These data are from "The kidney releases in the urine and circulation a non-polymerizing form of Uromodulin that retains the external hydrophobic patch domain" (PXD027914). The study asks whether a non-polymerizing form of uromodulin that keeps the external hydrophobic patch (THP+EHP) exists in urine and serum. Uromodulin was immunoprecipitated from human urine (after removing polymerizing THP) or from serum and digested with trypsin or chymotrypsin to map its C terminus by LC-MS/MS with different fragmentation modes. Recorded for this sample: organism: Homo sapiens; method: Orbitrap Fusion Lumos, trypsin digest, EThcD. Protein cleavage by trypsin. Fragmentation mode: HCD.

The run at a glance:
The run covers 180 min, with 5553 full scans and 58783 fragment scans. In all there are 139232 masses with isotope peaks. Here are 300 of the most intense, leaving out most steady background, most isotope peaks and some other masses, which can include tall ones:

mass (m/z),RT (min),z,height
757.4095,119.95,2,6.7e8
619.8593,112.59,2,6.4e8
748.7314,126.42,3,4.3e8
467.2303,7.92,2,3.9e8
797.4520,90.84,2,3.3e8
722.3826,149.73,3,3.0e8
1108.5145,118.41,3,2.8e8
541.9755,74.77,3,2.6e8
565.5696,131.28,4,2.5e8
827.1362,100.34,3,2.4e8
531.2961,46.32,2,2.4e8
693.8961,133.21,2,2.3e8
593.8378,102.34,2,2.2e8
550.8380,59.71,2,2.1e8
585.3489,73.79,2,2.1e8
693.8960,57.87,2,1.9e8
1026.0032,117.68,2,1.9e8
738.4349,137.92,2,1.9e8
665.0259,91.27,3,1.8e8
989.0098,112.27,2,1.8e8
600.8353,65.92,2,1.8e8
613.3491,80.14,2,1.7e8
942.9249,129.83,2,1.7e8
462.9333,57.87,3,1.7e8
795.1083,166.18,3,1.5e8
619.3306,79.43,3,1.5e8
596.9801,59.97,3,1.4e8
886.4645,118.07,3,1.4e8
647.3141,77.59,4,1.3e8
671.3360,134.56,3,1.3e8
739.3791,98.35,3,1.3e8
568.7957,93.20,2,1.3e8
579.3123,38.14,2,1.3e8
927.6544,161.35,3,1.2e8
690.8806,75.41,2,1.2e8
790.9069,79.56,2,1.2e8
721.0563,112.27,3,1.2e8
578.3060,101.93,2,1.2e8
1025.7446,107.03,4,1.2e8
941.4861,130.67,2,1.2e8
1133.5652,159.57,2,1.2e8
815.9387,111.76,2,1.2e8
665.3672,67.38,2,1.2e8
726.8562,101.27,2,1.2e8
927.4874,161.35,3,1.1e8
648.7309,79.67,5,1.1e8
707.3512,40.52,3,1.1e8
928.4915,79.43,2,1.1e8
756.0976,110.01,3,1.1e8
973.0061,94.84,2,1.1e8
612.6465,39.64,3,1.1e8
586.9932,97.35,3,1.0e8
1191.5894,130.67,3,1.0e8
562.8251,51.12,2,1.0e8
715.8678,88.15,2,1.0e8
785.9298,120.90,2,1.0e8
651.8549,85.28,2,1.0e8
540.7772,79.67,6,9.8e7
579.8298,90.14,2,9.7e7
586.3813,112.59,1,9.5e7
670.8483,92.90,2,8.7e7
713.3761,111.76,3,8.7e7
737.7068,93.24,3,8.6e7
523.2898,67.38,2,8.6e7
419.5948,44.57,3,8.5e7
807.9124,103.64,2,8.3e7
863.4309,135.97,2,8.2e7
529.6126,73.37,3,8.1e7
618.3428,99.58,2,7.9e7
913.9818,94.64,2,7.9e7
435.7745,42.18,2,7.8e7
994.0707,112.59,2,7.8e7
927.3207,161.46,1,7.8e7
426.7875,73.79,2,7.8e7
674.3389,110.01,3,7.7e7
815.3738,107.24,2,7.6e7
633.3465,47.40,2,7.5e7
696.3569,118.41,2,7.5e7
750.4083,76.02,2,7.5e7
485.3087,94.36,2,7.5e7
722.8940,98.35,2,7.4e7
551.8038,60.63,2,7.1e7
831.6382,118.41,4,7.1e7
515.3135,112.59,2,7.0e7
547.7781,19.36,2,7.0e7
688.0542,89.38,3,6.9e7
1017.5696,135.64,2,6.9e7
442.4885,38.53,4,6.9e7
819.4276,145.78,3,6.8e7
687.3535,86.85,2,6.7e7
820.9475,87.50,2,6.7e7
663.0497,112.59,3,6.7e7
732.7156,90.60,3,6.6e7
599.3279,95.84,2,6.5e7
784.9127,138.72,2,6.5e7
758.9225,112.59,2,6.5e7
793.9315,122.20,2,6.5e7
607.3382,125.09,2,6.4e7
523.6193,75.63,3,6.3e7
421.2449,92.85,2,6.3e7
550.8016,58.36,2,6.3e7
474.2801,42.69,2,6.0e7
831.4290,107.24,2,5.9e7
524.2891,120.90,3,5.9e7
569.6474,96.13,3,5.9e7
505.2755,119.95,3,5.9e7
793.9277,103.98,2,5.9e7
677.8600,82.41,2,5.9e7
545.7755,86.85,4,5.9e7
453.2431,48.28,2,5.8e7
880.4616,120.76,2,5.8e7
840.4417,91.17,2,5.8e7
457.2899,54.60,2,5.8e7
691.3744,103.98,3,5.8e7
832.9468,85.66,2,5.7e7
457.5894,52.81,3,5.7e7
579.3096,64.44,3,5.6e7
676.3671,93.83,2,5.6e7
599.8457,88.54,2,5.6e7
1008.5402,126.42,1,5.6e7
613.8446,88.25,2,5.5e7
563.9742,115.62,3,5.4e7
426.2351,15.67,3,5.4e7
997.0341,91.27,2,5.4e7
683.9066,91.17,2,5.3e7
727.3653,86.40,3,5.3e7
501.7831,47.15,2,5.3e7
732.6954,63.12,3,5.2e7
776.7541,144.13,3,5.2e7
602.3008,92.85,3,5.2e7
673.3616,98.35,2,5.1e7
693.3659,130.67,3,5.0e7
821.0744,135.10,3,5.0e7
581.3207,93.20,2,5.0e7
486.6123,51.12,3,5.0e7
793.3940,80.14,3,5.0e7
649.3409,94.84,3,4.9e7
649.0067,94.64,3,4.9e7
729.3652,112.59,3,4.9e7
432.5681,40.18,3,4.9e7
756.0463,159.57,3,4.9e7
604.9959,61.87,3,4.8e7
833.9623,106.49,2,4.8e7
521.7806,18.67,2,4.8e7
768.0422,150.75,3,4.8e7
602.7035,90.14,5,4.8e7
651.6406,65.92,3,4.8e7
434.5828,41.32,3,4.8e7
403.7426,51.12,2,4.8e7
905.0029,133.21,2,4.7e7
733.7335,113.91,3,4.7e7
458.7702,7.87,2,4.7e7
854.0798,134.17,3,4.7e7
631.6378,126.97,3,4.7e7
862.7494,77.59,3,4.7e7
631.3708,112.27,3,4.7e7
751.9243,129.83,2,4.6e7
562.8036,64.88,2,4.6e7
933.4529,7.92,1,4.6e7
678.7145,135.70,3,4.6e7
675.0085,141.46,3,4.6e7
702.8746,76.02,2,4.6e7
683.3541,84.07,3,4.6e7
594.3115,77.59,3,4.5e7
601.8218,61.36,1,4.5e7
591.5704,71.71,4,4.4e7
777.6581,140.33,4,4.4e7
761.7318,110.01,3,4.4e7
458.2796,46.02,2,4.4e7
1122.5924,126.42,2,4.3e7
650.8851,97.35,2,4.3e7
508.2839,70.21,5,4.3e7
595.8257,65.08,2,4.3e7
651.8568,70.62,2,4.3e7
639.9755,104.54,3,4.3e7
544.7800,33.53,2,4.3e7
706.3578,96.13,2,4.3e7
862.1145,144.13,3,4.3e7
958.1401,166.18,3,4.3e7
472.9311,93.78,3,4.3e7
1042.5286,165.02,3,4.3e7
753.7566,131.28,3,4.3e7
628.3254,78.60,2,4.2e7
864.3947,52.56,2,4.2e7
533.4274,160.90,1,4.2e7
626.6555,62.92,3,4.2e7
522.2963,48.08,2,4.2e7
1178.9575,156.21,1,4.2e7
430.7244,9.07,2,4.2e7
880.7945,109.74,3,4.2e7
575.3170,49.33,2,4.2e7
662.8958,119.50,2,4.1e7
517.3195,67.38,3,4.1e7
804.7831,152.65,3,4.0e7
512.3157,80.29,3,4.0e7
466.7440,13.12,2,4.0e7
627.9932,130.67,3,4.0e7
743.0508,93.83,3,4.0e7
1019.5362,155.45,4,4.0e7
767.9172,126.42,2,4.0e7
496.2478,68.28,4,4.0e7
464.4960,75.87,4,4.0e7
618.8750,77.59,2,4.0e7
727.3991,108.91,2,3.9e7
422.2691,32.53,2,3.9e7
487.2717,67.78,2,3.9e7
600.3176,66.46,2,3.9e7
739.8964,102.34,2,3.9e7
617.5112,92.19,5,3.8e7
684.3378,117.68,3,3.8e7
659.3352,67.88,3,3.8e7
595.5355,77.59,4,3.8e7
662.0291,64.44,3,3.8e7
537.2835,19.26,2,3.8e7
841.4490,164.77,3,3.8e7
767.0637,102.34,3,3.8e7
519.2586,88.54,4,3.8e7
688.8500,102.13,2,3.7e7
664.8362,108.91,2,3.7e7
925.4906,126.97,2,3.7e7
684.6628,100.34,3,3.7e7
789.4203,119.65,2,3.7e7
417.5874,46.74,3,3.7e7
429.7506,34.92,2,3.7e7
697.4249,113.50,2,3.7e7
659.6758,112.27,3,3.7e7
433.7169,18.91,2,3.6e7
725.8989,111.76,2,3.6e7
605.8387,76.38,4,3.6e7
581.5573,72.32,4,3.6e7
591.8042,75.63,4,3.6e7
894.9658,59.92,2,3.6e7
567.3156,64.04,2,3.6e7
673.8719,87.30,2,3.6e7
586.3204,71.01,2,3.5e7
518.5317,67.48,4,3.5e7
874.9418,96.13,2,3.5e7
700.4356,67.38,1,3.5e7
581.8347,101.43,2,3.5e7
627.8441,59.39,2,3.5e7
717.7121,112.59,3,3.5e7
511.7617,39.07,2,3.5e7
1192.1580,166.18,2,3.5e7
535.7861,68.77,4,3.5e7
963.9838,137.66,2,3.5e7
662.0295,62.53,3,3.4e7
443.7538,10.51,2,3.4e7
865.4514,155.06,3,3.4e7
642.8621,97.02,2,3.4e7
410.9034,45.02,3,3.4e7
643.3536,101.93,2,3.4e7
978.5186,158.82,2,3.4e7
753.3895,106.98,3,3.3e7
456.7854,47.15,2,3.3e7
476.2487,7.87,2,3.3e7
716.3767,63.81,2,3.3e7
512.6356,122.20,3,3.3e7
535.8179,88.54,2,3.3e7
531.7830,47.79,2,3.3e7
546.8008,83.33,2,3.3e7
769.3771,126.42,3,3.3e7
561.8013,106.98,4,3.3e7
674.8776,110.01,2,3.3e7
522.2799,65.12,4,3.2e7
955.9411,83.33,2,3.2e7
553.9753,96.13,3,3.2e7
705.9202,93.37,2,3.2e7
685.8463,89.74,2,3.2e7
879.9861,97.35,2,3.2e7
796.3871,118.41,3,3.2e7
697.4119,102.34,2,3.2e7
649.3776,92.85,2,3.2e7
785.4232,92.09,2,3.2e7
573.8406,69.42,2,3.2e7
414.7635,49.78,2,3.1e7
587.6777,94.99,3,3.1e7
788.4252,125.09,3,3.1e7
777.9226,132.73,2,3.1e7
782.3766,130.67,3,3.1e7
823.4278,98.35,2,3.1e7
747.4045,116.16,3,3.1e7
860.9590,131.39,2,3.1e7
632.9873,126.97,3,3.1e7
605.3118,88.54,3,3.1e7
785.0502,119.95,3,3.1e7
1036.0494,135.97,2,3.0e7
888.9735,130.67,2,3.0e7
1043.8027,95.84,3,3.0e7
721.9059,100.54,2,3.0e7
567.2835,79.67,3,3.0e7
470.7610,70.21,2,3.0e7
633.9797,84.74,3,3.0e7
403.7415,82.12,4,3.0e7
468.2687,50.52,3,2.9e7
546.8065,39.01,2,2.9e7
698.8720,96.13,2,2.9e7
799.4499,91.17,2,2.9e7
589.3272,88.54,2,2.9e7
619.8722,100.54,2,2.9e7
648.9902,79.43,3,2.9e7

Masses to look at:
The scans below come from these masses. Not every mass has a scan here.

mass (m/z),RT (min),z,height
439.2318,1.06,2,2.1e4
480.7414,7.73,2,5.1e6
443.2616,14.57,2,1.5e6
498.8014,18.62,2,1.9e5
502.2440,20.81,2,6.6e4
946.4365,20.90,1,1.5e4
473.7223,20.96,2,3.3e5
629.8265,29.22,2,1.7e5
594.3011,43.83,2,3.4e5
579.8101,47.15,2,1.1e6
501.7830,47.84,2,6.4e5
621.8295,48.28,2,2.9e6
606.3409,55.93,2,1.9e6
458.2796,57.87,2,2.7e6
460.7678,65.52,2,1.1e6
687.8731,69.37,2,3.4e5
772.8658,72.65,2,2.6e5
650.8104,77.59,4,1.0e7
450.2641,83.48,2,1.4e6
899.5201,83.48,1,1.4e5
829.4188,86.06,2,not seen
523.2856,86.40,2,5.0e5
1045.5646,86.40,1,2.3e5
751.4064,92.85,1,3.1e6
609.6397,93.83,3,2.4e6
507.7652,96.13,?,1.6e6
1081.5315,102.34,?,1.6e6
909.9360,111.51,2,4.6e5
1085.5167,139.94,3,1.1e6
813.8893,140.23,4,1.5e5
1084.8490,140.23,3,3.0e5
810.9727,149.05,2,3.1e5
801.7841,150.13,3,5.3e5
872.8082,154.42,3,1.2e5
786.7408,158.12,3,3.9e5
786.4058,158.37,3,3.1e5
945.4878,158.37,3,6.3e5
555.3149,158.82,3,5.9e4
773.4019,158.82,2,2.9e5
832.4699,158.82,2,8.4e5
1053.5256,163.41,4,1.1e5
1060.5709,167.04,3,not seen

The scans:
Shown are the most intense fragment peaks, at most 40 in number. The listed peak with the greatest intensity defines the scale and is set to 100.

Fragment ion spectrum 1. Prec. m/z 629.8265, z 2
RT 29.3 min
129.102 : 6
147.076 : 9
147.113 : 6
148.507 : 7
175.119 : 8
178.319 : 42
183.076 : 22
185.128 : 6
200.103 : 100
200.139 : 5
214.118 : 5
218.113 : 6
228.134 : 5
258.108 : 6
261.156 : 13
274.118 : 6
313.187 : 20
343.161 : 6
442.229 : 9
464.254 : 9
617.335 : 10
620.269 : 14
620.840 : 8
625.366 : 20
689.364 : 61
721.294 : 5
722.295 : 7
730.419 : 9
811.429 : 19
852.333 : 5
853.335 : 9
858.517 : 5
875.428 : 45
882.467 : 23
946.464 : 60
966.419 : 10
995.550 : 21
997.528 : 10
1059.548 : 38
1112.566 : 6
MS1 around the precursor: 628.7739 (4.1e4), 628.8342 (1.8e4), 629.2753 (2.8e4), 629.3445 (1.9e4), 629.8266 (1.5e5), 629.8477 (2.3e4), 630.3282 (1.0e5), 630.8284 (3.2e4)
Sequence: AQIAGEPQGM[+15.9949]LK (0.99)
Peak annotations: b2+ (200.103), y6+ (689.364), y9+ (946.464), y8+ (875.428), y10+ (1059.548), y9-CH4SO+ (882.467), b2-NH3+ (183.076), y10-CH4SO+ (995.550), b3+ (313.187), y6-CH4SO+ (625.366), y8-CH4SO+ (811.429), y4+ (464.254), internal AGE (258.108), y1-H2O+ (129.102), internal IA (185.128), y1+ (147.113)

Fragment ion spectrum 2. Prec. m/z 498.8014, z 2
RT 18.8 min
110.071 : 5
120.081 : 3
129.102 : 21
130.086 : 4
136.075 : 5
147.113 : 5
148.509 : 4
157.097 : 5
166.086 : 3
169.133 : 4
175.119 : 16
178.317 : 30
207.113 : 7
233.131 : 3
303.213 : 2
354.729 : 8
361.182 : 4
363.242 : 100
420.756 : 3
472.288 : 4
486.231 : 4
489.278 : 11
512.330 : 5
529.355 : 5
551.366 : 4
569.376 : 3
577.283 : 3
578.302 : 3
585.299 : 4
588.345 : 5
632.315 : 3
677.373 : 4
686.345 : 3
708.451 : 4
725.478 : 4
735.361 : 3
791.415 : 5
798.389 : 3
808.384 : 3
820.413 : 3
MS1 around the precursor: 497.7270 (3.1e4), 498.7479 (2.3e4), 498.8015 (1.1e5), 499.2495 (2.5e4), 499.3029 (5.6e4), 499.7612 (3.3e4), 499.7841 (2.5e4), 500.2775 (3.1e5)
Sequence: GVDPVVVRR (0.70)
Peak annotations: y6++ (363.242), a2+ (129.102), y1+ (175.119), y6-NH3++ (354.729), y4+ (529.355), y4-NH3+ (512.330), b2+ (157.097), internal PVVVR (551.366), y6+ (725.478), y6-NH3+ (708.451), y7++ (420.756)

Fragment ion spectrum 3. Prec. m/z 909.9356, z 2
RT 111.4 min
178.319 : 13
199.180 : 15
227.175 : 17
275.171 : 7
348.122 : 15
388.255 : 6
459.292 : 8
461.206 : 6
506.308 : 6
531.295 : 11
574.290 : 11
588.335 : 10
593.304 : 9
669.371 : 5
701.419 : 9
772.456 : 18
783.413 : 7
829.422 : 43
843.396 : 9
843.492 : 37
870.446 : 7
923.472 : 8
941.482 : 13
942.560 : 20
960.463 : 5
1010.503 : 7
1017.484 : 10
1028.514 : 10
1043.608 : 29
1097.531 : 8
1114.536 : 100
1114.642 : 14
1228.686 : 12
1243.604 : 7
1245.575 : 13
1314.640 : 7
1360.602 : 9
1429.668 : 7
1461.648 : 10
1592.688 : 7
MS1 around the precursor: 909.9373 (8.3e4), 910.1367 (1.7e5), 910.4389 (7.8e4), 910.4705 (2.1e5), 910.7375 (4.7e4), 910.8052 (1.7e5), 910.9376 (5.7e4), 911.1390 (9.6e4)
Sequence: LIMTDMPGMPNSPMGVK (0.99)
Peak annotations: y11+ (1114.536), y8+ (829.422), b2+ (227.175), internal MTD (348.122), a2+ (199.180), y12+ (1245.575), b5+ (574.290), y5+ (531.295), y10+ (1017.484), y14+ (1461.648), y13+ (1360.602), y15+ (1592.688), internal IMTD (461.206), y9+ (960.463)
Likely interfering peptide: AVVVHYNSASSQADANATVAAIEALGAK/3 at m/z 910.14, with y3+ (275.171), y4+ (388.255), y5+ (459.292), b5+ (506.308), y6+ (588.335), b6+ (669.371), y7+ (701.419), y8+ (772.456), b7+ (783.413), y9+ (843.492), b8+ (870.446), b9+ (941.482), y10+ (942.560), b10+ (1028.514), y11+ (1043.608), y12+ (1114.642), y13+ (1228.686), b12+ (1243.604), b13+ (1314.640), b14+ (1429.668)

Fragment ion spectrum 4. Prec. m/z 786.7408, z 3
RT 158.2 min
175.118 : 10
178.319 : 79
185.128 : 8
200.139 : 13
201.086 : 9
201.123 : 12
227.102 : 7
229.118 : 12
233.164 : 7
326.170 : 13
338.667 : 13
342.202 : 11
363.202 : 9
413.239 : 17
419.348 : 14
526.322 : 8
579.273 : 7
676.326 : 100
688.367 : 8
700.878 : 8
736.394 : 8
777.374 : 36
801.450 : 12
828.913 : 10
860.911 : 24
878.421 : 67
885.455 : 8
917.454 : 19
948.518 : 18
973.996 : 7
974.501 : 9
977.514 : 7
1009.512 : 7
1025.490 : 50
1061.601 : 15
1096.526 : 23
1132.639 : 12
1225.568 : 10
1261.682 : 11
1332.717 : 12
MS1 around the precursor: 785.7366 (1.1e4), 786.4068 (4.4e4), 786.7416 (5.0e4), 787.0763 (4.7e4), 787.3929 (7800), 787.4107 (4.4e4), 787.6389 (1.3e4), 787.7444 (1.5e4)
Sequence: AKYPEVIFLAEAFTTPAMMAR selected as M+1 (0.99)
Peak annotations: y6+ (676.326), y8+ (878.421), y9+ (1025.490), y7+ (777.374), y10+ (1096.526), b8+ (948.518), b9+ (1061.601), b2+ (200.139), internal PEV (326.170), y6++ (338.667), internal EV (229.118), internal EV-CO (201.123), b12+ (1332.717), b10+ (1132.639), b7+ (801.450), internal EVI (342.202), b11+ (1261.682), y1+ (175.118), y11+ (1225.568), b3+ (363.202), internal AE (201.086), internal LA (185.128), b6+ (688.367), internal PE (227.102), y5+ (579.273)

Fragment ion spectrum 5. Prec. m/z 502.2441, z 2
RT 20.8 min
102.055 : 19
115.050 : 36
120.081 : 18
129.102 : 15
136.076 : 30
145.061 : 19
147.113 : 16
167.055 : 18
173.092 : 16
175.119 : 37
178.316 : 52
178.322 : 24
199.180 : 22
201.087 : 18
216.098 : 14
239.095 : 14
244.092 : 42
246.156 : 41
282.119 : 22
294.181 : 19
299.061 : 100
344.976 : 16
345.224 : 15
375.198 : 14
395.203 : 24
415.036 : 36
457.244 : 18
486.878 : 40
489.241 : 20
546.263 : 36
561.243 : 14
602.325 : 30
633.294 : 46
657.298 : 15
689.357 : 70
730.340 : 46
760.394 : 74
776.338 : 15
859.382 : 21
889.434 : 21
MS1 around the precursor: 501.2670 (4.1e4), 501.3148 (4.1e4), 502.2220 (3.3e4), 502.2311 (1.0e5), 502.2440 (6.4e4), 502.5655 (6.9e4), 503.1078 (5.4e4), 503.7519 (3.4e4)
Sequence: [+43.0058]-AEASQEVAR (0.85)
Peak annotations: y7+ (760.394), y6+ (689.357), b2+ (244.092), y2+ (246.156), y1+ (175.119), b1+ (115.050), y5+ (602.325), y8+ (889.434), imm(E) (102.055), y4-NH3+ (457.244), y3+ (345.224), a2+ (216.098)

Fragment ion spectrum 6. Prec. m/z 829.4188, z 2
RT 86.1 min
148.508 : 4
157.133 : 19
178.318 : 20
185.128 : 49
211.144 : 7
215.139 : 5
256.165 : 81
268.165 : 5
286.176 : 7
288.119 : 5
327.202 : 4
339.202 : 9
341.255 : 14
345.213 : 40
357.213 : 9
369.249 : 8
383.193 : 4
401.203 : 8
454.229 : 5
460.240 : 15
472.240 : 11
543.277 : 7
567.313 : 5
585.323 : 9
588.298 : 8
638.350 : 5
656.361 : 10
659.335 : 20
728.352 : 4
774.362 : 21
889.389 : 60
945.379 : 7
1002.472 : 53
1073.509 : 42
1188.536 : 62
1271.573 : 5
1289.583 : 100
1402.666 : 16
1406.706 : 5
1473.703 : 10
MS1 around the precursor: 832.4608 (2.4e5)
Sequence: LAALTDAIDDAQDPTK (0.99)
Peak annotations: y12+ (1289.583), b3+ (256.165), y11+ (1188.536), y8+ (889.389), y9+ (1002.472), b2+ (185.128), y10+ (1073.509), y3+ (345.213), y7+ (774.362), y6+ (659.335), a2+ (157.133), y13+ (1402.666), y4+ (460.240), a4+ (341.255), y14+ (1473.703), b7+ (656.361), b6+ (585.323), internal AALT (357.213), b4+ (369.249), internal ALTD (401.203), y5+ (588.298), internal ALT (286.176), internal LT (215.139), internal TDA (288.119), b7-H2O+ (638.350), b6-H2O+ (567.313), y12-H2O+ (1271.573), internal ALT-H2O (268.165), y3-H2O+ (327.202), y14-H2O++ (728.352)

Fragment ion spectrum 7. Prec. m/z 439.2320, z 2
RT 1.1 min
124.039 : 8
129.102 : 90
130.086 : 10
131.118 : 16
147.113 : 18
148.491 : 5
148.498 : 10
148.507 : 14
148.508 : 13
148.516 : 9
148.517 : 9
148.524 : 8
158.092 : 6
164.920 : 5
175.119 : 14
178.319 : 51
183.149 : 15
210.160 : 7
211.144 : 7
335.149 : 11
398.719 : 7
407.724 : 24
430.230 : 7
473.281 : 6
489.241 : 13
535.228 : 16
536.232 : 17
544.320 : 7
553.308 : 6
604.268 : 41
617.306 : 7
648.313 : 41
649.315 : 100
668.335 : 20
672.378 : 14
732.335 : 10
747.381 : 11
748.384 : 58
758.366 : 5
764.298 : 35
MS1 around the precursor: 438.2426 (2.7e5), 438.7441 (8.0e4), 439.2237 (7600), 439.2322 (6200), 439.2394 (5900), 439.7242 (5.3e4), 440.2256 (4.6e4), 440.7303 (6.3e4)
Sequence: unassigned

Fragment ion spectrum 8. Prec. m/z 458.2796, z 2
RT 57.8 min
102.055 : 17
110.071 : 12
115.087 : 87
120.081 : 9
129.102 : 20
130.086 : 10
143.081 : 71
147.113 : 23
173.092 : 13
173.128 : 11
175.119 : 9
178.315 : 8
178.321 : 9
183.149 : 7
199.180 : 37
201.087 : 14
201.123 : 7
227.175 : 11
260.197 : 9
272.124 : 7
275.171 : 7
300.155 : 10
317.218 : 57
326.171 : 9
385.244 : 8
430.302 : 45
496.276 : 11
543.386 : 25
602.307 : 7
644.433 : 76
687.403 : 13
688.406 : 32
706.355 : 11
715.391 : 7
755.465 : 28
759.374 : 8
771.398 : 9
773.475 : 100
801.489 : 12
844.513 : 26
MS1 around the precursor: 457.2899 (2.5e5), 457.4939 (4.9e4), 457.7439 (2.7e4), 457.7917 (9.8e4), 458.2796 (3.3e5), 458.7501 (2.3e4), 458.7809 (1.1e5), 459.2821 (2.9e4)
Sequence: AAETLLGLK (0.99)
Peak annotations: y7+ (773.475), a2+ (115.087), y6+ (644.433), b2+ (143.081), y3+ (317.218), y4+ (430.302), internal LL-CO (199.180), y7-H2O+ (755.465), y8+ (844.513), y5+ (543.386), y1+ (147.113), y1-H2O+ (129.102), imm(E) (102.055), internal AE (201.087), internal AE-CO (173.092), internal LL (227.175), y1-NH3+ (130.086), y2+ (260.197), internal TLLG (385.244), b3+ (272.124)

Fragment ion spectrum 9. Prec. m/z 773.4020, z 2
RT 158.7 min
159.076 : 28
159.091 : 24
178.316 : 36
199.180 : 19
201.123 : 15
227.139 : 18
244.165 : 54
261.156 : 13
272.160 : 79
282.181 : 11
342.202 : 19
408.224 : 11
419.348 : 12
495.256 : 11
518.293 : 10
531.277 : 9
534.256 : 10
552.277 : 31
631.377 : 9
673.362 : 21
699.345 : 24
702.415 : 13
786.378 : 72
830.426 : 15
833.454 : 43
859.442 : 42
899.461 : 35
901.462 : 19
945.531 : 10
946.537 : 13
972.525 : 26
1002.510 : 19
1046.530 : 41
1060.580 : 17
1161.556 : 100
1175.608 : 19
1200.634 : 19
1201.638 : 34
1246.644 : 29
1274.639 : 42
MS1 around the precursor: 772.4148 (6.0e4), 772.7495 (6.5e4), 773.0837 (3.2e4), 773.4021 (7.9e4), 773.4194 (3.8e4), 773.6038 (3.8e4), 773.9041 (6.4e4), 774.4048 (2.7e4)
Sequence: SALIDFLSFGSFNK (0.99)
Peak annotations: y10+ (1161.556), b3+ (272.160), y7+ (786.378), a3+ (244.165), y11+ (1274.639), y9+ (1046.530), y8+ (899.461), y5+ (552.277), b2+ (159.076), y6+ (699.345), internal LID (342.202), internal LS (201.123), y2+ (261.156), y3+ (408.224), y4+ (495.256)
Likely interfering peptide: RGSVVSSWLLDLTADALATDPK/3 at m/z 772.42, with y5+ (531.277), b7+ (673.362), y8+ (830.426), b8+ (859.442), y9+ (901.462), b9+ (972.525), y10+ (1002.510), b11+ (1200.634)

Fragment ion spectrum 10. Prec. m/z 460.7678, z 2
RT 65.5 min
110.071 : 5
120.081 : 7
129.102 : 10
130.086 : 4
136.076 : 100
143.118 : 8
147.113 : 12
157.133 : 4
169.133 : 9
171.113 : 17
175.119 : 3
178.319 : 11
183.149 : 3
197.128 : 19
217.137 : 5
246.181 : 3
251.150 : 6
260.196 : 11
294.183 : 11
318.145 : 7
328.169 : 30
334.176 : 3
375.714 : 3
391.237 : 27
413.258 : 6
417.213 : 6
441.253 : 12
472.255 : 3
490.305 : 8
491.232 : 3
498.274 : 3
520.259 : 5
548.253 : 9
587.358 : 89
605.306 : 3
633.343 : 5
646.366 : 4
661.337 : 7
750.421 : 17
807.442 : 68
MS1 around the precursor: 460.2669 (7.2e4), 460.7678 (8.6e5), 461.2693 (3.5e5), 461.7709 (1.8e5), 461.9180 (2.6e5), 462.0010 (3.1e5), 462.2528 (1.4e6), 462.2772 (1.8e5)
Sequence: IGYPVMLK (0.95)
Peak annotations: imm(Y) (136.076), y5+ (587.358), y7+ (807.442), internal PVM (328.169), y3+ (391.237), internal PV (197.128), b2+ (171.113), y6+ (750.421), y1+ (147.113), internal PVML (441.253), y5++ (294.183), y2+ (260.196), y1-H2O+ (129.102), internal PV-CO (169.133), y4+ (490.305), a2+ (143.118), internal GYP (318.145), b6+ (661.337), internal GYPV (417.213), a6+ (633.343), y1-NH3+ (130.086), internal YPVM (491.232), y6++ (375.714), b3+ (334.176)

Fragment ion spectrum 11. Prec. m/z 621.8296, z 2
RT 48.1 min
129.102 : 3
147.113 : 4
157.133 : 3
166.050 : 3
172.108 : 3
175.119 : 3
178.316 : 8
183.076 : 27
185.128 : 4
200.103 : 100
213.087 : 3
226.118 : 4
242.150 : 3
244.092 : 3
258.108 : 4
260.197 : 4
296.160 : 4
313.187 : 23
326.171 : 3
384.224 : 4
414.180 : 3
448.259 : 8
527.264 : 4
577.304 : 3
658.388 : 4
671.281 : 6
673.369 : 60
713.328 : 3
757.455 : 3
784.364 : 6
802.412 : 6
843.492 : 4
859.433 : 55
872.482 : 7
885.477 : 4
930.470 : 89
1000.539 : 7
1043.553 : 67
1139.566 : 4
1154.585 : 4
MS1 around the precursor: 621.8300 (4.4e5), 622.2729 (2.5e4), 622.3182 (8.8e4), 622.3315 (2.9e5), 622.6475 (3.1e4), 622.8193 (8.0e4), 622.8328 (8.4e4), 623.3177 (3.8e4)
Compared with scan 1, this peptide measures about 15.99 Da lighter. Recurring here: scan 1's b2+, b3+ and y1+. Moved by the same mass: scan 1's y4+ to 448.259, y6+ to 673.369, y8+ to 859.433, y9+ to 930.470, y10+ to 1043.553.
Sequence: AQIAGEPQGMLK (0.99)
Peak annotations: b2+ (200.103), y9+ (930.470), y10+ (1043.553), y6+ (673.369), y8+ (859.433), b2-NH3+ (183.076), b3+ (313.187), y4+ (448.259), y7+ (802.412), b4+ (384.224), internal PQGML (527.264), internal IA (185.128), y11-NH3+ (1154.585), internal PQ (226.118), y1+ (147.113), b3-NH3+ (296.160), y2+ (260.197), internal AGE (258.108), internal PQGM (414.180), y1-H2O+ (129.102), y11-H2O++ (577.304), a2+ (172.108), internal IA-CO (157.133), internal QI (242.150)
Likely interfering peptide: NEQDVQLLER/2 at m/z 622.32, with y1+ (175.119), b2+ (244.092), y5+ (658.388), y6+ (757.455), y7+ (872.482), y8+ (1000.539)

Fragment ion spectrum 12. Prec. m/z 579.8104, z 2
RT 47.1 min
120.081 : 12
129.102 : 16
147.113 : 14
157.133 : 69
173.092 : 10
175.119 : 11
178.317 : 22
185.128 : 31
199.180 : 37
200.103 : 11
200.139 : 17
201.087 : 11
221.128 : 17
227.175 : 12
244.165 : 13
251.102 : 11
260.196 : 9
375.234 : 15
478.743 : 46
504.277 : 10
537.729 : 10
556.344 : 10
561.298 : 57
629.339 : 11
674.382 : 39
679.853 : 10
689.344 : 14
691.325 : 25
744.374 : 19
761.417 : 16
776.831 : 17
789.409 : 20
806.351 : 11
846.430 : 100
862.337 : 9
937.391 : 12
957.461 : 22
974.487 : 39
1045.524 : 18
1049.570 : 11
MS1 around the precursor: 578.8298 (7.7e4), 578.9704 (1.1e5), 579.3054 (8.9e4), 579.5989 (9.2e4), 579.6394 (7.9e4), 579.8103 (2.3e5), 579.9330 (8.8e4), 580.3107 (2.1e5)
Sequence: LAQGDLGESLR (0.99)
Peak annotations: y8+ (846.430), a2+ (157.133), y5+ (561.298), y9-H2O++ (478.743), y6+ (674.382), y9+ (974.487), b2+ (185.128), y9-NH3+ (957.461), y7+ (789.409), y10+ (1045.524), y3+ (375.234), internal AQ (200.103), y1+ (175.119), y4+ (504.277)

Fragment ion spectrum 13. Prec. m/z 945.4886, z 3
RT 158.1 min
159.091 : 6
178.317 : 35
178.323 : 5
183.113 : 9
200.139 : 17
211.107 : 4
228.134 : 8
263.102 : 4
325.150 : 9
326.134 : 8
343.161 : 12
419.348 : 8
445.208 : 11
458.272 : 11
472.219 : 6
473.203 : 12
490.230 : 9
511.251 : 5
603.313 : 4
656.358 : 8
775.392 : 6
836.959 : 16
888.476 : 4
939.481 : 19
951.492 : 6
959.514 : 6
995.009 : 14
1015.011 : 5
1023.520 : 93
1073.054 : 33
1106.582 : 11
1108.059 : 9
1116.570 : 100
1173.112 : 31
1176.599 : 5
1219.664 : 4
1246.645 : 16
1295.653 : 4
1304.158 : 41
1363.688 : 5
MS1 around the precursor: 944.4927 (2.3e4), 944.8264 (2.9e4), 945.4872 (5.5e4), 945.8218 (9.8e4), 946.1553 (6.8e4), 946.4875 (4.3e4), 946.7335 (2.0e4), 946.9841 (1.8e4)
Sequence: QVDFLSVGSNDLTQYLLAVDRNNPR (0.90)
Peak annotations: y20++ (1116.570), y18++ (1023.520), y23++ (1304.158), y19++ (1073.054), y21++ (1173.112), parent-H2O+++ (939.481), a2+ (200.139), y22++ (1246.645), y14++ (836.959), y17++ (995.009), b4-NH3+ (473.203), b3+ (343.161), b3-H2O+ (325.150), b4+ (490.230), y20-NH3++ (1108.059), b3-NH3+ (326.134), y5+ (656.358), b2+ (228.134), y16++ (951.492), b4-H2O+ (472.219), y18-NH3++ (1015.011), b5+ (603.313), y23-NH3++ (1295.653), b2-NH3+ (211.107), internal DF (263.102)

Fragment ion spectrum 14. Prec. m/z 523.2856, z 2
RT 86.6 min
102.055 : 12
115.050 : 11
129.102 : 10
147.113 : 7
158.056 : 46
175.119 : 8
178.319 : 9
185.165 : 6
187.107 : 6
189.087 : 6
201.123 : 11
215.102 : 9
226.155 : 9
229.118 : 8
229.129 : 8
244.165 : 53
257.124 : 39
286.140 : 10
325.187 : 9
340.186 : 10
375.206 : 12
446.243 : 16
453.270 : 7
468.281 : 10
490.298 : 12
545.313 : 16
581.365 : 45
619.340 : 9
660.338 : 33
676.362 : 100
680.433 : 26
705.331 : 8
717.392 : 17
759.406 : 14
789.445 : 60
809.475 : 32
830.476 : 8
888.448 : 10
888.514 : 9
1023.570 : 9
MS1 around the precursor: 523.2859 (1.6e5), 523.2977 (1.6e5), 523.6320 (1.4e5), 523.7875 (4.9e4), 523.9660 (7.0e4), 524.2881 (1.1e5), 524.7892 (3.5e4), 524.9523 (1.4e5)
Sequence: [+43.0058]-NVIGEITTR (0.85)
Peak annotations: y6+ (676.362), y7+ (789.445), b1+ (158.056), b2+ (257.124), imm(E) (102.055), y4+ (490.298), y8+ (888.514), y5+ (619.340), y1+ (175.119), a2+ (229.129)

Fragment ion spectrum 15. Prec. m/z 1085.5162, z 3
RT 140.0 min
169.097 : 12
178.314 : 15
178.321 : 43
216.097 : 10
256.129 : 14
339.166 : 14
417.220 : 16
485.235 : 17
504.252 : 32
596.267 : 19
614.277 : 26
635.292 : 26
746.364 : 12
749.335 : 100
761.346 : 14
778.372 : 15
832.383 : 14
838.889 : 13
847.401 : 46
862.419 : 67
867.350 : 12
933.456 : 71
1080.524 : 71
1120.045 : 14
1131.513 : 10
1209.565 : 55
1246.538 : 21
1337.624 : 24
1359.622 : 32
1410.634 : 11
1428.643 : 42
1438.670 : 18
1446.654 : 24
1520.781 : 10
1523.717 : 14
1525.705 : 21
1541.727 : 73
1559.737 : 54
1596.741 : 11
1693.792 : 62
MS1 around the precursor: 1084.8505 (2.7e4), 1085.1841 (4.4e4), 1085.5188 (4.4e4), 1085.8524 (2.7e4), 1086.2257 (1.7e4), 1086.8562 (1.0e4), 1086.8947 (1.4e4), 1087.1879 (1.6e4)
Sequence: EMGSFVLTHEDISIPASTQEFAINMSNQR selected as M+2 (0.99)
Peak annotations: y6+ (749.335), b14-H2O+ (1541.727), y8+ (933.456), y9+ (1080.524), y7+ (862.419), y15+ (1693.792), y10+ (1209.565), b14+ (1559.737), y15++ (847.401), b13-H2O+ (1428.643), y4+ (504.252), b12+ (1359.622), internal PASTQE (614.277), y5+ (635.292), b13+ (1446.654), y11+ (1337.624), y13+ (1525.705), b11+ (1246.538), y12+ (1438.670), internal PASTQ (485.235), y3+ (417.220), internal PAS (256.129), y15-NH3++ (838.889), internal PA (169.097), y14+ (1596.741), b10+ (1131.513)

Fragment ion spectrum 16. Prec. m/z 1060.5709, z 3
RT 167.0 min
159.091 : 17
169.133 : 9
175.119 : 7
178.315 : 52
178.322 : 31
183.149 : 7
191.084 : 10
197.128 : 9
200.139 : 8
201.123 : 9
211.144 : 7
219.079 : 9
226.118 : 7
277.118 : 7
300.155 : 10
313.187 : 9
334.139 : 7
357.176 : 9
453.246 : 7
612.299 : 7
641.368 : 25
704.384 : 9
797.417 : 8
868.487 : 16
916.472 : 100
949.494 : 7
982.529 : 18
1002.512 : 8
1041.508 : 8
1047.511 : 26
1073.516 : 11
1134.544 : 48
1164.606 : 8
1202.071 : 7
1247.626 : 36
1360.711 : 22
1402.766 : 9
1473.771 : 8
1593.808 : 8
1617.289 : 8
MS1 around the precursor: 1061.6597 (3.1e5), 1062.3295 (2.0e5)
Sequence: AIQSAGLNLNPTNLGELLLISMPALTEETR (0.90)
Peak annotations: y8+ (916.472), y10+ (1134.544), y11+ (1247.626), y9+ (1047.511), y12+ (1360.711), b10+ (982.529), b9+ (868.487), internal SM-CO (191.084), internal LGE (300.155), internal IS (201.123), internal SM (219.079), b3+ (313.187), b16+ (1593.808), internal PTNLGE (612.299), b5-H2O+ (453.246), y1+ (175.119)

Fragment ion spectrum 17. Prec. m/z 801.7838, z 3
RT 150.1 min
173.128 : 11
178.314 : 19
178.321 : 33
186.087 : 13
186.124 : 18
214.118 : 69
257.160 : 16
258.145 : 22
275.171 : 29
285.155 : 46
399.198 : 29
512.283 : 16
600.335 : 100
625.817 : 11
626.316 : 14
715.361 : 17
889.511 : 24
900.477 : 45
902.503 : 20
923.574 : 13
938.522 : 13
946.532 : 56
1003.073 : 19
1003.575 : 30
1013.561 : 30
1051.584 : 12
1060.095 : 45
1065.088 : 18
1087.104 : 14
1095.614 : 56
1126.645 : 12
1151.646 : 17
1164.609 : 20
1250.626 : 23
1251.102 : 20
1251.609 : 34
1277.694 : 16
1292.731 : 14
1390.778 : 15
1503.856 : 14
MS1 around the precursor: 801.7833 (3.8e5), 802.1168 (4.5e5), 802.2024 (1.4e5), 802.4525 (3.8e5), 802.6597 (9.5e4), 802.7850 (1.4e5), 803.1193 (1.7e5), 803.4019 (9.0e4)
Sequence: none found

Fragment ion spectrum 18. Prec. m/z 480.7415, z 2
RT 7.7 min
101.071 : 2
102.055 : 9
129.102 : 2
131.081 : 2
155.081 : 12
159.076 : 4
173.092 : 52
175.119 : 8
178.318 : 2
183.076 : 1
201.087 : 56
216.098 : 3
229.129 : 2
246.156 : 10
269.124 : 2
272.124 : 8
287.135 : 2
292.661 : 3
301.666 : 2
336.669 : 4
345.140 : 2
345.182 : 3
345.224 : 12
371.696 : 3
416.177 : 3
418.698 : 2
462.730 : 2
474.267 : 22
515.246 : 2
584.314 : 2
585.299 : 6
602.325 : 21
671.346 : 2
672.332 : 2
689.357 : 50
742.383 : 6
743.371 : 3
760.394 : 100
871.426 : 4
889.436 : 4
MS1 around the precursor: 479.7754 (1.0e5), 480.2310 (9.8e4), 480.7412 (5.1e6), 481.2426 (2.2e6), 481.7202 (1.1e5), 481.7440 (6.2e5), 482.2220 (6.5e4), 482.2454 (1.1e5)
Against scan 5, the neutral mass is about 43.01 Da lighter. Recurring here: scan 5's y1+, y2+, y3+, y5+, y6+, y7+ and y8+. Moved by the same mass: scan 5's b2+ to 201.087.
Sequence: AEASQEVAR (0.99)
Peak annotations: y7+ (760.394), b2+ (201.087), a2+ (173.092), y6+ (689.357), y4+ (474.267), y5+ (602.325), y3+ (345.224), y2+ (246.156), imm(E) (102.055), y1+ (175.119), b3+ (272.124), y5-NH3+ (585.299), y7-H2O+ (742.383), y8-H2O+ (871.426), y8+ (889.436), internal AS (159.076), y6-NH3++ (336.669), y5-H2O++ (292.661), y7-NH3+ (743.371), internal SQ (216.098), y6++ (345.182), y7-H2O++ (371.696), internal EASQ (416.177), y6-H2O+ (671.346), imm(Q) (101.071), internal SQE (345.140), y6-NH3+ (672.332), internal AS-CO (131.081), y5-H2O+ (584.314), y2-NH3+ (229.129), y5++ (301.666), internal ASQ-H2O (269.124), internal ASQ (287.135), b2-H2O+ (183.076)

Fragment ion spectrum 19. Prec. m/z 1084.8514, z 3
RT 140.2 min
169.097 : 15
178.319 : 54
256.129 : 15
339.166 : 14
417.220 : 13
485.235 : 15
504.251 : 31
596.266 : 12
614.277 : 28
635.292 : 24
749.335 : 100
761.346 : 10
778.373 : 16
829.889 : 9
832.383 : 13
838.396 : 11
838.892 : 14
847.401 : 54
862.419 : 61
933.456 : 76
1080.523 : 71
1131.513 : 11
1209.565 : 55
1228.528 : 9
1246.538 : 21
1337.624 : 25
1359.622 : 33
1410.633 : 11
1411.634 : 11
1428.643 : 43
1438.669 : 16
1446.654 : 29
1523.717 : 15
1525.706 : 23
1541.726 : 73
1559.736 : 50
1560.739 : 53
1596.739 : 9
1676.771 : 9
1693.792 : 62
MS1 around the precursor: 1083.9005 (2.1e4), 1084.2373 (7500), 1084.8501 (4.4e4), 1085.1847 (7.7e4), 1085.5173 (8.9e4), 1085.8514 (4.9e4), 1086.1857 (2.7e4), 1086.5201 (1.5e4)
Sequence: EMGSFVLTHEDISIPASTQEFAINMSNQR (0.99)
Peak annotations: y6+ (749.335), y8+ (933.456), b14-H2O+ (1541.726), y9+ (1080.523), y15+ (1693.792), y7+ (862.419), y10+ (1209.565), y15++ (847.401), b14+ isotope (1560.739), b14+ (1559.736), b13-H2O+ (1428.643), b12+ (1359.622), y4+ (504.251), b13+ (1446.654), internal PASTQE (614.277), y11+ (1337.624), y5+ (635.292), y13+ (1525.706), b11+ (1246.538), y12+ (1438.669), internal PA (169.097), internal PAS (256.129), internal PASTQ (485.235), y15-NH3++ (838.892), y3+ (417.220), b10+ (1131.513), y15-H2O++ (838.396), y15-NH3+ (1676.771), b11-H2O+ (1228.528), y14+ (1596.739)

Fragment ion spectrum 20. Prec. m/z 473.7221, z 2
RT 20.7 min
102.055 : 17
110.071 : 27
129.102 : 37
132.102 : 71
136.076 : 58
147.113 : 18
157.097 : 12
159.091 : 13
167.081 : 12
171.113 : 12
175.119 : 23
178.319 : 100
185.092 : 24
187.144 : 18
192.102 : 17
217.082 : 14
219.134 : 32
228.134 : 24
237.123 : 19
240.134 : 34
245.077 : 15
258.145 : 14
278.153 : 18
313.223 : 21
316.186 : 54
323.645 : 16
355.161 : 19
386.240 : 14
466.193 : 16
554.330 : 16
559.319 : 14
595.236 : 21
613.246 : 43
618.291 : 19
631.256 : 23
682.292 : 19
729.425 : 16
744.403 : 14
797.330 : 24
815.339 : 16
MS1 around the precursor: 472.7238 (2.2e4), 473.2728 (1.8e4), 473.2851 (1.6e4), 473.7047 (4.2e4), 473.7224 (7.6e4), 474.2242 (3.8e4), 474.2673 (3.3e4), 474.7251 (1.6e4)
Sequence: EKDEEPSL (0.99)
Peak annotations: y1+ (132.102), y3+ (316.186), b5-H2O+ (613.246), b2-H2O+ (240.134), y2+ (219.134), b7-H2O+ (797.330), b5+ (631.256), b3-H2O+ (355.161), a1+ (102.055), b7+ (815.339), b2+ (258.145)

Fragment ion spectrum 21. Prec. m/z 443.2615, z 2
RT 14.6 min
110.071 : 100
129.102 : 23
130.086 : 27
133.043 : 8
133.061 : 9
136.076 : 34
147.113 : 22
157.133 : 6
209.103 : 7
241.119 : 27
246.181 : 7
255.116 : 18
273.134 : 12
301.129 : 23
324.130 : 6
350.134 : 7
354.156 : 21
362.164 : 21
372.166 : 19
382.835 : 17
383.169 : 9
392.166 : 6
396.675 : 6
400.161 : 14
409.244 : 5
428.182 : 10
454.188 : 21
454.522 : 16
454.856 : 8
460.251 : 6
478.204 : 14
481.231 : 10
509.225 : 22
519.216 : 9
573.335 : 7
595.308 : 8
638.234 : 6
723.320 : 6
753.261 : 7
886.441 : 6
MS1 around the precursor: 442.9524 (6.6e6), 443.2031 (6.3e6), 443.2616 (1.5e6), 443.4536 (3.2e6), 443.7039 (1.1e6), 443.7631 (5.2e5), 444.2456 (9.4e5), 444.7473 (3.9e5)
Sequence: LAQLANAGK (0.90)
Peak annotations: y1-NH3+ (130.086), y1-H2O+ (129.102), y1+ (147.113), y6+ (573.335), y5+ (460.251), a2+ (157.133), b4-NH3+ (409.244)

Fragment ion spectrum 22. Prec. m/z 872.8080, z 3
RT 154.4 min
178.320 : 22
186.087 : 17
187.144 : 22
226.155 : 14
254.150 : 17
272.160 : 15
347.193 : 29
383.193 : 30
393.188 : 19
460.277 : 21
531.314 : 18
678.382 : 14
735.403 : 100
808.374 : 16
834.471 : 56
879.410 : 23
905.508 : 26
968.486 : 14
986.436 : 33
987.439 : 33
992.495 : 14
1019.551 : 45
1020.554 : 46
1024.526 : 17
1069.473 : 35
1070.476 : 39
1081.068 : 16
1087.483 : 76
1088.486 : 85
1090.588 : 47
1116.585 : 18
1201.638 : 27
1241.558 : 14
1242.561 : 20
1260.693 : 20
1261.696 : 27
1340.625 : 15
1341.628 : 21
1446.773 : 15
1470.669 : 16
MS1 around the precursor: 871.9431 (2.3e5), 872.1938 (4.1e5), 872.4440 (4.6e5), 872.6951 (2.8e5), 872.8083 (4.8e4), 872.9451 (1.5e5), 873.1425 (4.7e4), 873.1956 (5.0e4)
Sequence: TLGLALLEGLSDKEALLAFGEHYR (0.90)
Peak annotations: y22++ (1201.638), y7+ (879.410), a2+ (187.144), y20++ (1116.585), b3-H2O+ (254.150), y18++ (1024.526), y19++ (1081.068), y6+ (808.374), b3+ (272.160), y8+ (992.495)
Likely interfering peptide: TPGHPEFGYTPGVETTTGPLGQGLANAVGFALAEK/4 at m/z 871.94, with y3+ (347.193), b4+ (393.188), y4+ (460.277), y5+ (531.314), y6+ (678.382), y7+ (735.403), y8+ (834.471), y9+ (905.508), b9+ (986.436), y10+ (1019.551), b10+ (1087.483), y11+ (1090.588), b12+ (1241.558), y13+ (1260.693), b13+ (1340.625)

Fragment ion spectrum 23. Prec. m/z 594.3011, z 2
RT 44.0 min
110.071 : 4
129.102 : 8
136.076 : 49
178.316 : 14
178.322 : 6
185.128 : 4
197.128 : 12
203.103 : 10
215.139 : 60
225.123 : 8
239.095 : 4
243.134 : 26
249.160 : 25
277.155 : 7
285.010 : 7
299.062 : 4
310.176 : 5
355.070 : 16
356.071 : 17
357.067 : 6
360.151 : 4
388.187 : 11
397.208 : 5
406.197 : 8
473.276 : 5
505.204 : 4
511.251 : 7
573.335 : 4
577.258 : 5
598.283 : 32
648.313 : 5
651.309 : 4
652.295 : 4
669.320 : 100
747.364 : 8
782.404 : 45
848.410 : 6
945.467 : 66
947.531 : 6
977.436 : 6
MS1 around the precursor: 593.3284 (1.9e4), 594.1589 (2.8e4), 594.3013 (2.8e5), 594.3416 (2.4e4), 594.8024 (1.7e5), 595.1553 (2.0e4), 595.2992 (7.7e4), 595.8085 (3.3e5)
Sequence: EIYIASNSYK (0.50); else ELYIASNSYK (0.50)
These differ only by I and L, which have the same mass.
Peak annotations, assuming the first: y6+ (669.320), y8+ (945.467), a2+ (215.139), imm(Y) (136.076), y7+ (782.404), y5+ (598.283), b2+ (243.134), internal IY-CO (249.160), b3-H2O+ (388.187), b3+ (406.197), y1-H2O+ (129.102), b2-H2O+ (225.123), internal IY (277.155), y4+ (511.251), y3+ (397.208), y2+ (310.176), y6-NH3+ (652.295), internal IA (185.128), y6-H2O+ (651.309), internal ASNS (360.151)

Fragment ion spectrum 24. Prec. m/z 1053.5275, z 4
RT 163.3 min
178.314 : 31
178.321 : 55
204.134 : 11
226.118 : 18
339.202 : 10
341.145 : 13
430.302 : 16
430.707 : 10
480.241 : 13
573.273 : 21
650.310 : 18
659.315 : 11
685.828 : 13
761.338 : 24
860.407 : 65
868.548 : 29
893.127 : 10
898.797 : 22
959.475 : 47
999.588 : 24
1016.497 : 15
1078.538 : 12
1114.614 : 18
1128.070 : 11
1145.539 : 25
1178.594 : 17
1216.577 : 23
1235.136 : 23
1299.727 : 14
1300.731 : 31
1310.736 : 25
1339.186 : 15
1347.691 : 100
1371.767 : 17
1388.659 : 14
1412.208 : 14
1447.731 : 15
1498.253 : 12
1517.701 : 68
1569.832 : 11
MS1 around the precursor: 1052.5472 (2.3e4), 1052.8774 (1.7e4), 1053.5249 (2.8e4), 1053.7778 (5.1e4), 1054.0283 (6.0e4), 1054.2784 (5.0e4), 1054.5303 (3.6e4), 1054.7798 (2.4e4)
Sequence: ERC[+57.0215]PFAVVGEATAEPQLTVTDSHFGNSPVDMPLEVLLGK (0.99)
Peak annotations: y25++ (1347.691), b14+ (1517.701), b7+ (860.407), b8+ (959.475), y8+ (868.548), b10+ (1145.539), y12+ (1310.736), y9+ (999.588), b6+ (761.338), y23++ (1235.136), b11+ (1216.577), y25+++ (898.797), b10++ (573.273), b12-H2O++ (650.310), internal PQ (226.118), y10+ (1114.614), y22++ (1178.594), y4+ (430.302), y27++ (1447.731), y25-NH3++ (1339.186), b9+ (1016.497), b13+ (1388.659), y26++ (1412.208), b13-H2O++ (685.828), b8++ (480.241), y20++ (1078.538), y28++ (1498.253), y21++ (1128.070), b12++ (659.315), y2+ (204.134), internal PQL (339.202), b7++ (430.707)

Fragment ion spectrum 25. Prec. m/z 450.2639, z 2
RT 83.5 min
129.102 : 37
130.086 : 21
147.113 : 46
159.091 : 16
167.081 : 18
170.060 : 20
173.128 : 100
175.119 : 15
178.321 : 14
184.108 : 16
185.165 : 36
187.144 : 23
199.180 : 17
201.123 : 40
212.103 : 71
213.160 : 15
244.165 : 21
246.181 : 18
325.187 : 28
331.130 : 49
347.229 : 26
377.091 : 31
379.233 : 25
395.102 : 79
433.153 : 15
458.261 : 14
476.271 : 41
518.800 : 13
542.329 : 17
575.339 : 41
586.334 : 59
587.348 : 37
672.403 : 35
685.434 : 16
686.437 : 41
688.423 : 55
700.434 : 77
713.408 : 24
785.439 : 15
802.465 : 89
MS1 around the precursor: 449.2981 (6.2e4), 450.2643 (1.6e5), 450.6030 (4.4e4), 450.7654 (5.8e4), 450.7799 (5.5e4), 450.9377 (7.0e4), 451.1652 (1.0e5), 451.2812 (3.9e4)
Sequence: PNLVETVK (0.99)
Peak annotations: y7+ (802.465), b2+ (212.103), y6+ (688.423), y1+ (147.113), y5+ (575.339), y4+ (476.271), y1-H2O+ (129.102), b3+ (325.187), y3+ (347.229), y1-NH3+ (130.086), y2+ (246.181), a2+ (184.108), y7-NH3+ (785.439), y4-H2O+ (458.261)

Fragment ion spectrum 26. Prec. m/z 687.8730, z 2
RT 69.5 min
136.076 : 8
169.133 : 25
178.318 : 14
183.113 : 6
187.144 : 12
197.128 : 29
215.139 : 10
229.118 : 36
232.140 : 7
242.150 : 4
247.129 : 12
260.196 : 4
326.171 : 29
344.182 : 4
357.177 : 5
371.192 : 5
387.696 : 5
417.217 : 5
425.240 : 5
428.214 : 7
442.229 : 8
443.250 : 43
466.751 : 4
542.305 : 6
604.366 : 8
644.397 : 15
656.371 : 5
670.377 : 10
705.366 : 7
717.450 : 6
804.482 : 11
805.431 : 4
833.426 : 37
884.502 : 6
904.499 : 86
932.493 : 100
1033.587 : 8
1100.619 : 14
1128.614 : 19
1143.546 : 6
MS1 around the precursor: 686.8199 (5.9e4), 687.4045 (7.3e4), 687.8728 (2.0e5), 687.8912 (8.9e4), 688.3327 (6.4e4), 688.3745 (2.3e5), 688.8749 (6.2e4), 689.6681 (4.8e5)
Sequence: RVGGATYQVPVEV (0.75)
Peak annotations: b9+ (932.493), a9+ (904.499), y4+ (443.250), b8+ (833.426), y2-H2O+ (229.118), internal PVE (326.171), internal VP (197.128), internal VP-CO (169.133), b11+ (1128.614), a11+ (1100.619), y2+ (247.129), y6+ (670.377), imm(Y) (136.076), b7+ (705.366), b6+ (542.305), b8++ (417.217), y4-H2O+ (425.240), a8+ (805.431), b7-H2O++ (344.182), b9++ (466.751)

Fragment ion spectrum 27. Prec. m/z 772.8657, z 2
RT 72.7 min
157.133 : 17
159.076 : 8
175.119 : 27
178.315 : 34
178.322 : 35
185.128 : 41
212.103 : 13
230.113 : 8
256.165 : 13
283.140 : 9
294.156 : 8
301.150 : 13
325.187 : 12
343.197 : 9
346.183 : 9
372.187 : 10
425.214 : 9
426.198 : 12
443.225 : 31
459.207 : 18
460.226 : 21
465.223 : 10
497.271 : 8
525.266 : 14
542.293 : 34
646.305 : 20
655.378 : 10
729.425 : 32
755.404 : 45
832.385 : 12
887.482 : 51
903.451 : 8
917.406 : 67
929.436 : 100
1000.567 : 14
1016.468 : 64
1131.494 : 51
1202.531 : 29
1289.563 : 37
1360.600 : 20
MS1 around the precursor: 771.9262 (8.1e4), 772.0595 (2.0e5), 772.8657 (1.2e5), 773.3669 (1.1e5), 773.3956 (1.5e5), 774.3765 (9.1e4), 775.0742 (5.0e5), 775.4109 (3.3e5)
Sequence: LAASADSPWWNGNR (0.99)
Peak annotations: y7+ (929.436), y8+ (1016.468), y9+ (1131.494), b2+ (185.128), y11+ (1289.563), y10+ (1202.531), y1+ (175.119), y4+ (460.226), y5+ (646.305), y12+ (1360.600), a2+ (157.133), internal AASA (301.150), b3+ (256.165), internal AAS-H2O (212.103), b4-H2O+ (325.187), y6+ (832.385), y7++ (465.223), b4+ (343.197), y3+ (346.183), internal AS (159.076), internal AAS (230.113)

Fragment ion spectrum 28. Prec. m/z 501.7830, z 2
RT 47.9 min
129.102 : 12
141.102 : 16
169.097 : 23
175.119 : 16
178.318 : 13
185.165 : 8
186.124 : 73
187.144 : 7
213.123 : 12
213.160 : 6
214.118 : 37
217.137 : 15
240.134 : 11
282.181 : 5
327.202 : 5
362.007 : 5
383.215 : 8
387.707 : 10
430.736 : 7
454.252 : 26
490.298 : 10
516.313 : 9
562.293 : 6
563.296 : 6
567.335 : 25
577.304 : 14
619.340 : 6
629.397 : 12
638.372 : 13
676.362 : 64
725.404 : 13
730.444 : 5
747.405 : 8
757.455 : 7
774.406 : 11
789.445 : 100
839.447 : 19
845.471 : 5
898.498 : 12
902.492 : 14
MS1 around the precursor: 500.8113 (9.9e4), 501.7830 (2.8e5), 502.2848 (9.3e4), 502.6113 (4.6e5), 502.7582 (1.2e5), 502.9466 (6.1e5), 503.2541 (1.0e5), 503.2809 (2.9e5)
Relative to scan 14, the neutral mass is about 43.01 Da lighter. Shared peaks include that scan's y1+, y4+, y5+, y6+ and y7+. Shifted by that mass: scan 14's b2+ to 214.118.
Sequence: NVIGEITTR (0.99)
Peak annotations: y7+ (789.445), a2+ (186.124), y6+ (676.362), b2+ (214.118), y1+ (175.119), y4+ (490.298), internal VI-CO (185.165), internal VI (213.160), y5+ (619.340), b3+ (327.202)

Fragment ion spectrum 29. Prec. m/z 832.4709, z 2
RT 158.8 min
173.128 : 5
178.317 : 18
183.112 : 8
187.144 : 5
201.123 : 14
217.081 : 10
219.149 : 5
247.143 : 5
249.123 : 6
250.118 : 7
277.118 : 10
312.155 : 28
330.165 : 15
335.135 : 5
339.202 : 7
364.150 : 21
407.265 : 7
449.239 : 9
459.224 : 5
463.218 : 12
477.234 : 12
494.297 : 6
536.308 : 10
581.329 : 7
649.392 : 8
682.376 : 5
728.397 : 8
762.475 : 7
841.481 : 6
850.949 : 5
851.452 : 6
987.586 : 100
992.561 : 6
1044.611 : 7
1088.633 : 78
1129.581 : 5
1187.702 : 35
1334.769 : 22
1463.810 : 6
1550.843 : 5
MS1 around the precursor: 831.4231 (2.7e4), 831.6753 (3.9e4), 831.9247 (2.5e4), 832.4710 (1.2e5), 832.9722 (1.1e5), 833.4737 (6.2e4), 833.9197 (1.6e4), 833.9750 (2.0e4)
Sequence: ISEFVTPQLLEFLK (0.99)
Peak annotations: y8+ (987.586), y9+ (1088.633), y10+ (1187.702), b3-H2O+ (312.155), y11+ (1334.769), internal SEF (364.150), b3+ (330.165), b2+ (201.123), internal SEFV (463.218), b4+ (477.234), internal SE (217.081), internal EF (277.118), y4+ (536.308), a4+ (449.239), internal PQLLEF (728.397), b2-H2O+ (183.112), y5+ (649.392), y6+ (762.475), y3+ (407.265), internal PQLLE (581.329), internal PQL (339.202), y8++ (494.297), y12+ (1463.810), internal EF-CO (249.123), a2+ (173.128), y13+ (1550.843), internal FV (247.143), internal FV-CO (219.149), b4-H2O+ (459.224)

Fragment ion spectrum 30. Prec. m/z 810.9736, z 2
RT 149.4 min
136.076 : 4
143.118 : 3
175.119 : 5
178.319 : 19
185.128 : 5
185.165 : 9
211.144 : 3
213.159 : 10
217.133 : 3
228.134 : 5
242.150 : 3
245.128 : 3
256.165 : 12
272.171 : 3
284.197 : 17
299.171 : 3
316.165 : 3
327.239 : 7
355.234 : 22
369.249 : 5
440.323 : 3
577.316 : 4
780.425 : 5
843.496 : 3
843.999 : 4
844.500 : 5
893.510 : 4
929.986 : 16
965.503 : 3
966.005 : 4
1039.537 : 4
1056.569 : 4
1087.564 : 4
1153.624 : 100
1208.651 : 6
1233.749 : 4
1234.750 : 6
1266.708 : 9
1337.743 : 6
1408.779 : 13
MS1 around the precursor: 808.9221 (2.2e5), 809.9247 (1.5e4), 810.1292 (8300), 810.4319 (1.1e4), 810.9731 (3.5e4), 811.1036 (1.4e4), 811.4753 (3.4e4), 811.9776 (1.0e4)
Sequence: VIAALPYLYEISLR (0.75); else VIAALPYLYELSLR (0.25)
These differ only by I and L, which have the same mass.
Peak annotations, assuming the first: y9+ (1153.624), b4+ (355.234), b3+ (284.197), y12+ (1408.779), internal IAA (256.165), b2+ (213.159), y10+ (1266.708), a2+ (185.165), a4+ (327.239), y11+ (1337.743), internal IA (185.128), y6+ (780.425), y1+ (175.119), internal IAAL (369.249), y8+ (1056.569), imm(Y) (136.076), y9++ (577.316), y7+ (893.510), y8-NH3+ (1039.537), internal LP (211.144)

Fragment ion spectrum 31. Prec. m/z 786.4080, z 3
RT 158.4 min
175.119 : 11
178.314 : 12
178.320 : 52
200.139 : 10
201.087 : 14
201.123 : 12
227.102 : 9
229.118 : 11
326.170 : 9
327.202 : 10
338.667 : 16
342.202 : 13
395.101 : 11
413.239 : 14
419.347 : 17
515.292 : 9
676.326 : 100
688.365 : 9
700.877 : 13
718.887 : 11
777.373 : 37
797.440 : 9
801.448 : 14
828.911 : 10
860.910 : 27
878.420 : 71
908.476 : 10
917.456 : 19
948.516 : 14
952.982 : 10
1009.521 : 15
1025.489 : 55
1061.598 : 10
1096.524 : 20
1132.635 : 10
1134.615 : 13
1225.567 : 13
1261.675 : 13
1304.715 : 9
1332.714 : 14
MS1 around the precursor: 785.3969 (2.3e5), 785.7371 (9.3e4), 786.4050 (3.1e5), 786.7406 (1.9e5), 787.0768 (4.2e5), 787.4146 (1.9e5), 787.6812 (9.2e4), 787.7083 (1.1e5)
Sequence: AKYPEVIFLAEAFTTPAMMAR (0.99)
Peak annotations: y6+ (676.326), y8+ (878.420), y9+ (1025.489), y7+ (777.373), y10+ (1096.524), y6++ (338.667), internal AE (201.087), b7+ (801.448), b8+ (948.516), b12+ (1332.714), internal EVI (342.202), b11+ (1261.675), y11+ (1225.567), internal EV-CO (201.123), internal EV (229.118), y1+ (175.119), b2+ (200.139), b9+ (1061.598), b10+ (1132.635), internal PEV (326.170), internal PE (227.102), a12+ (1304.715), b6+ (688.365)

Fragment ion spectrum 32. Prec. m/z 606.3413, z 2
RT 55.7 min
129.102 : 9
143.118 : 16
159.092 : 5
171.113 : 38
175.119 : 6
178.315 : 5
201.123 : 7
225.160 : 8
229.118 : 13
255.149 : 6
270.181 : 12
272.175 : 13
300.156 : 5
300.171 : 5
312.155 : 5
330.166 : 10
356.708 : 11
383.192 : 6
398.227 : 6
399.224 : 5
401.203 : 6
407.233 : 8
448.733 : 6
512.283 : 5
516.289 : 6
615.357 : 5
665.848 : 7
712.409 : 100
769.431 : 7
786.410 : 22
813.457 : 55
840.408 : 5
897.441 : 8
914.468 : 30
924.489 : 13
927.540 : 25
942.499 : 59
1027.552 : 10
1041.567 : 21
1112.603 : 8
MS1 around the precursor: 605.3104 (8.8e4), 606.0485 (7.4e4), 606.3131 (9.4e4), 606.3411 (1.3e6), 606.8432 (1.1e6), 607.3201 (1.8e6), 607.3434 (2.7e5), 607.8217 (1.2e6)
Sequence: VAVETPVNLNR (0.99)
Peak annotations: y6+ (712.409), y8+ (942.499), y7+ (813.457), b2+ (171.113), y9+ (1041.567), a2+ (143.118), internal VE (229.118), y8-H2O+ (924.489), b3+ (270.181), y6++ (356.708), internal VET (330.166), y7++ (407.233), y10+ (1112.603), internal VE-CO (201.123), y7-H2O++ (398.227), y4+ (516.289), y1+ (175.119), internal AVET (401.203), y9-H2O++ (512.283), b4+ (399.224), y5+ (615.357), internal VET-H2O (312.155), internal AVE (300.156)

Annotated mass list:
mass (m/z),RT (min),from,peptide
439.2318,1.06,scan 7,no label
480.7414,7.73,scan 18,AEASQEVAR
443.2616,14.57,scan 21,LAQLANAGK
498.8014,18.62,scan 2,GVDPVVVRR (uncertain)
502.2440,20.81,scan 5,[+43.0058]-AEASQEVAR
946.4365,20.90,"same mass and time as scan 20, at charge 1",EKDEEPSL
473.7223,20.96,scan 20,EKDEEPSL
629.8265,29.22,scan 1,AQIAGEPQGM[+15.9949]LK
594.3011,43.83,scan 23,EIYIASNSYK (I or L uncertain)
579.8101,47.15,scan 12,LAQGDLGESLR
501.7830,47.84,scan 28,NVIGEITTR
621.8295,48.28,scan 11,AQIAGEPQGMLK
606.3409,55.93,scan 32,VAVETPVNLNR
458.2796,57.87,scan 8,AAETLLGLK
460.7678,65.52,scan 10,IGYPVMLK
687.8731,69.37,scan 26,RVGGATYQVPVEV (uncertain)
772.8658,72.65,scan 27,LAASADSPWWNGNR
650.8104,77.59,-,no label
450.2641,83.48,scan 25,PNLVETVK
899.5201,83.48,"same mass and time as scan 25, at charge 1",PNLVETVK
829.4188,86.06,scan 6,LAALTDAIDDAQDPTK
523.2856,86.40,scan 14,[+43.0058]-NVIGEITTR
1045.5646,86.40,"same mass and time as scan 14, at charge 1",[+43.0058]-NVIGEITTR
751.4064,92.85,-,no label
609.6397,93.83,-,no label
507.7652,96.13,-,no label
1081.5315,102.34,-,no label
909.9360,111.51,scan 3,LIMTDMPGMPNSPMGVK
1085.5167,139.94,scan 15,EMGSFVLTHEDISIPASTQEFAINMSNQR selected as M+2
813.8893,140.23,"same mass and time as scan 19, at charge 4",EMGSFVLTHEDISIPASTQEFAINMSNQR
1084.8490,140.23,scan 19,EMGSFVLTHEDISIPASTQEFAINMSNQR
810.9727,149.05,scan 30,VIAALPYLYEISLR (I or L uncertain)
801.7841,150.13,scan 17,no label
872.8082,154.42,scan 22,TLGLALLEGLSDKEALLAFGEHYR
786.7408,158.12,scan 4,AKYPEVIFLAEAFTTPAMMAR selected as M+1
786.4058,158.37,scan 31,AKYPEVIFLAEAFTTPAMMAR
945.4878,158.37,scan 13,QVDFLSVGSNDLTQYLLAVDRNNPR
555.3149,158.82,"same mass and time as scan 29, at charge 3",ISEFVTPQLLEFLK
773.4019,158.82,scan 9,SALIDFLSFGSFNK
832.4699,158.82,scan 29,ISEFVTPQLLEFLK
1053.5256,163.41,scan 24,ERC[+57.0215]PFAVVGEATAEPQLTVTDSHFGNSPVDMPLEVLLGK
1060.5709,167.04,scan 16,AIQSAGLNLNPTNLGELLLISMPALTEETR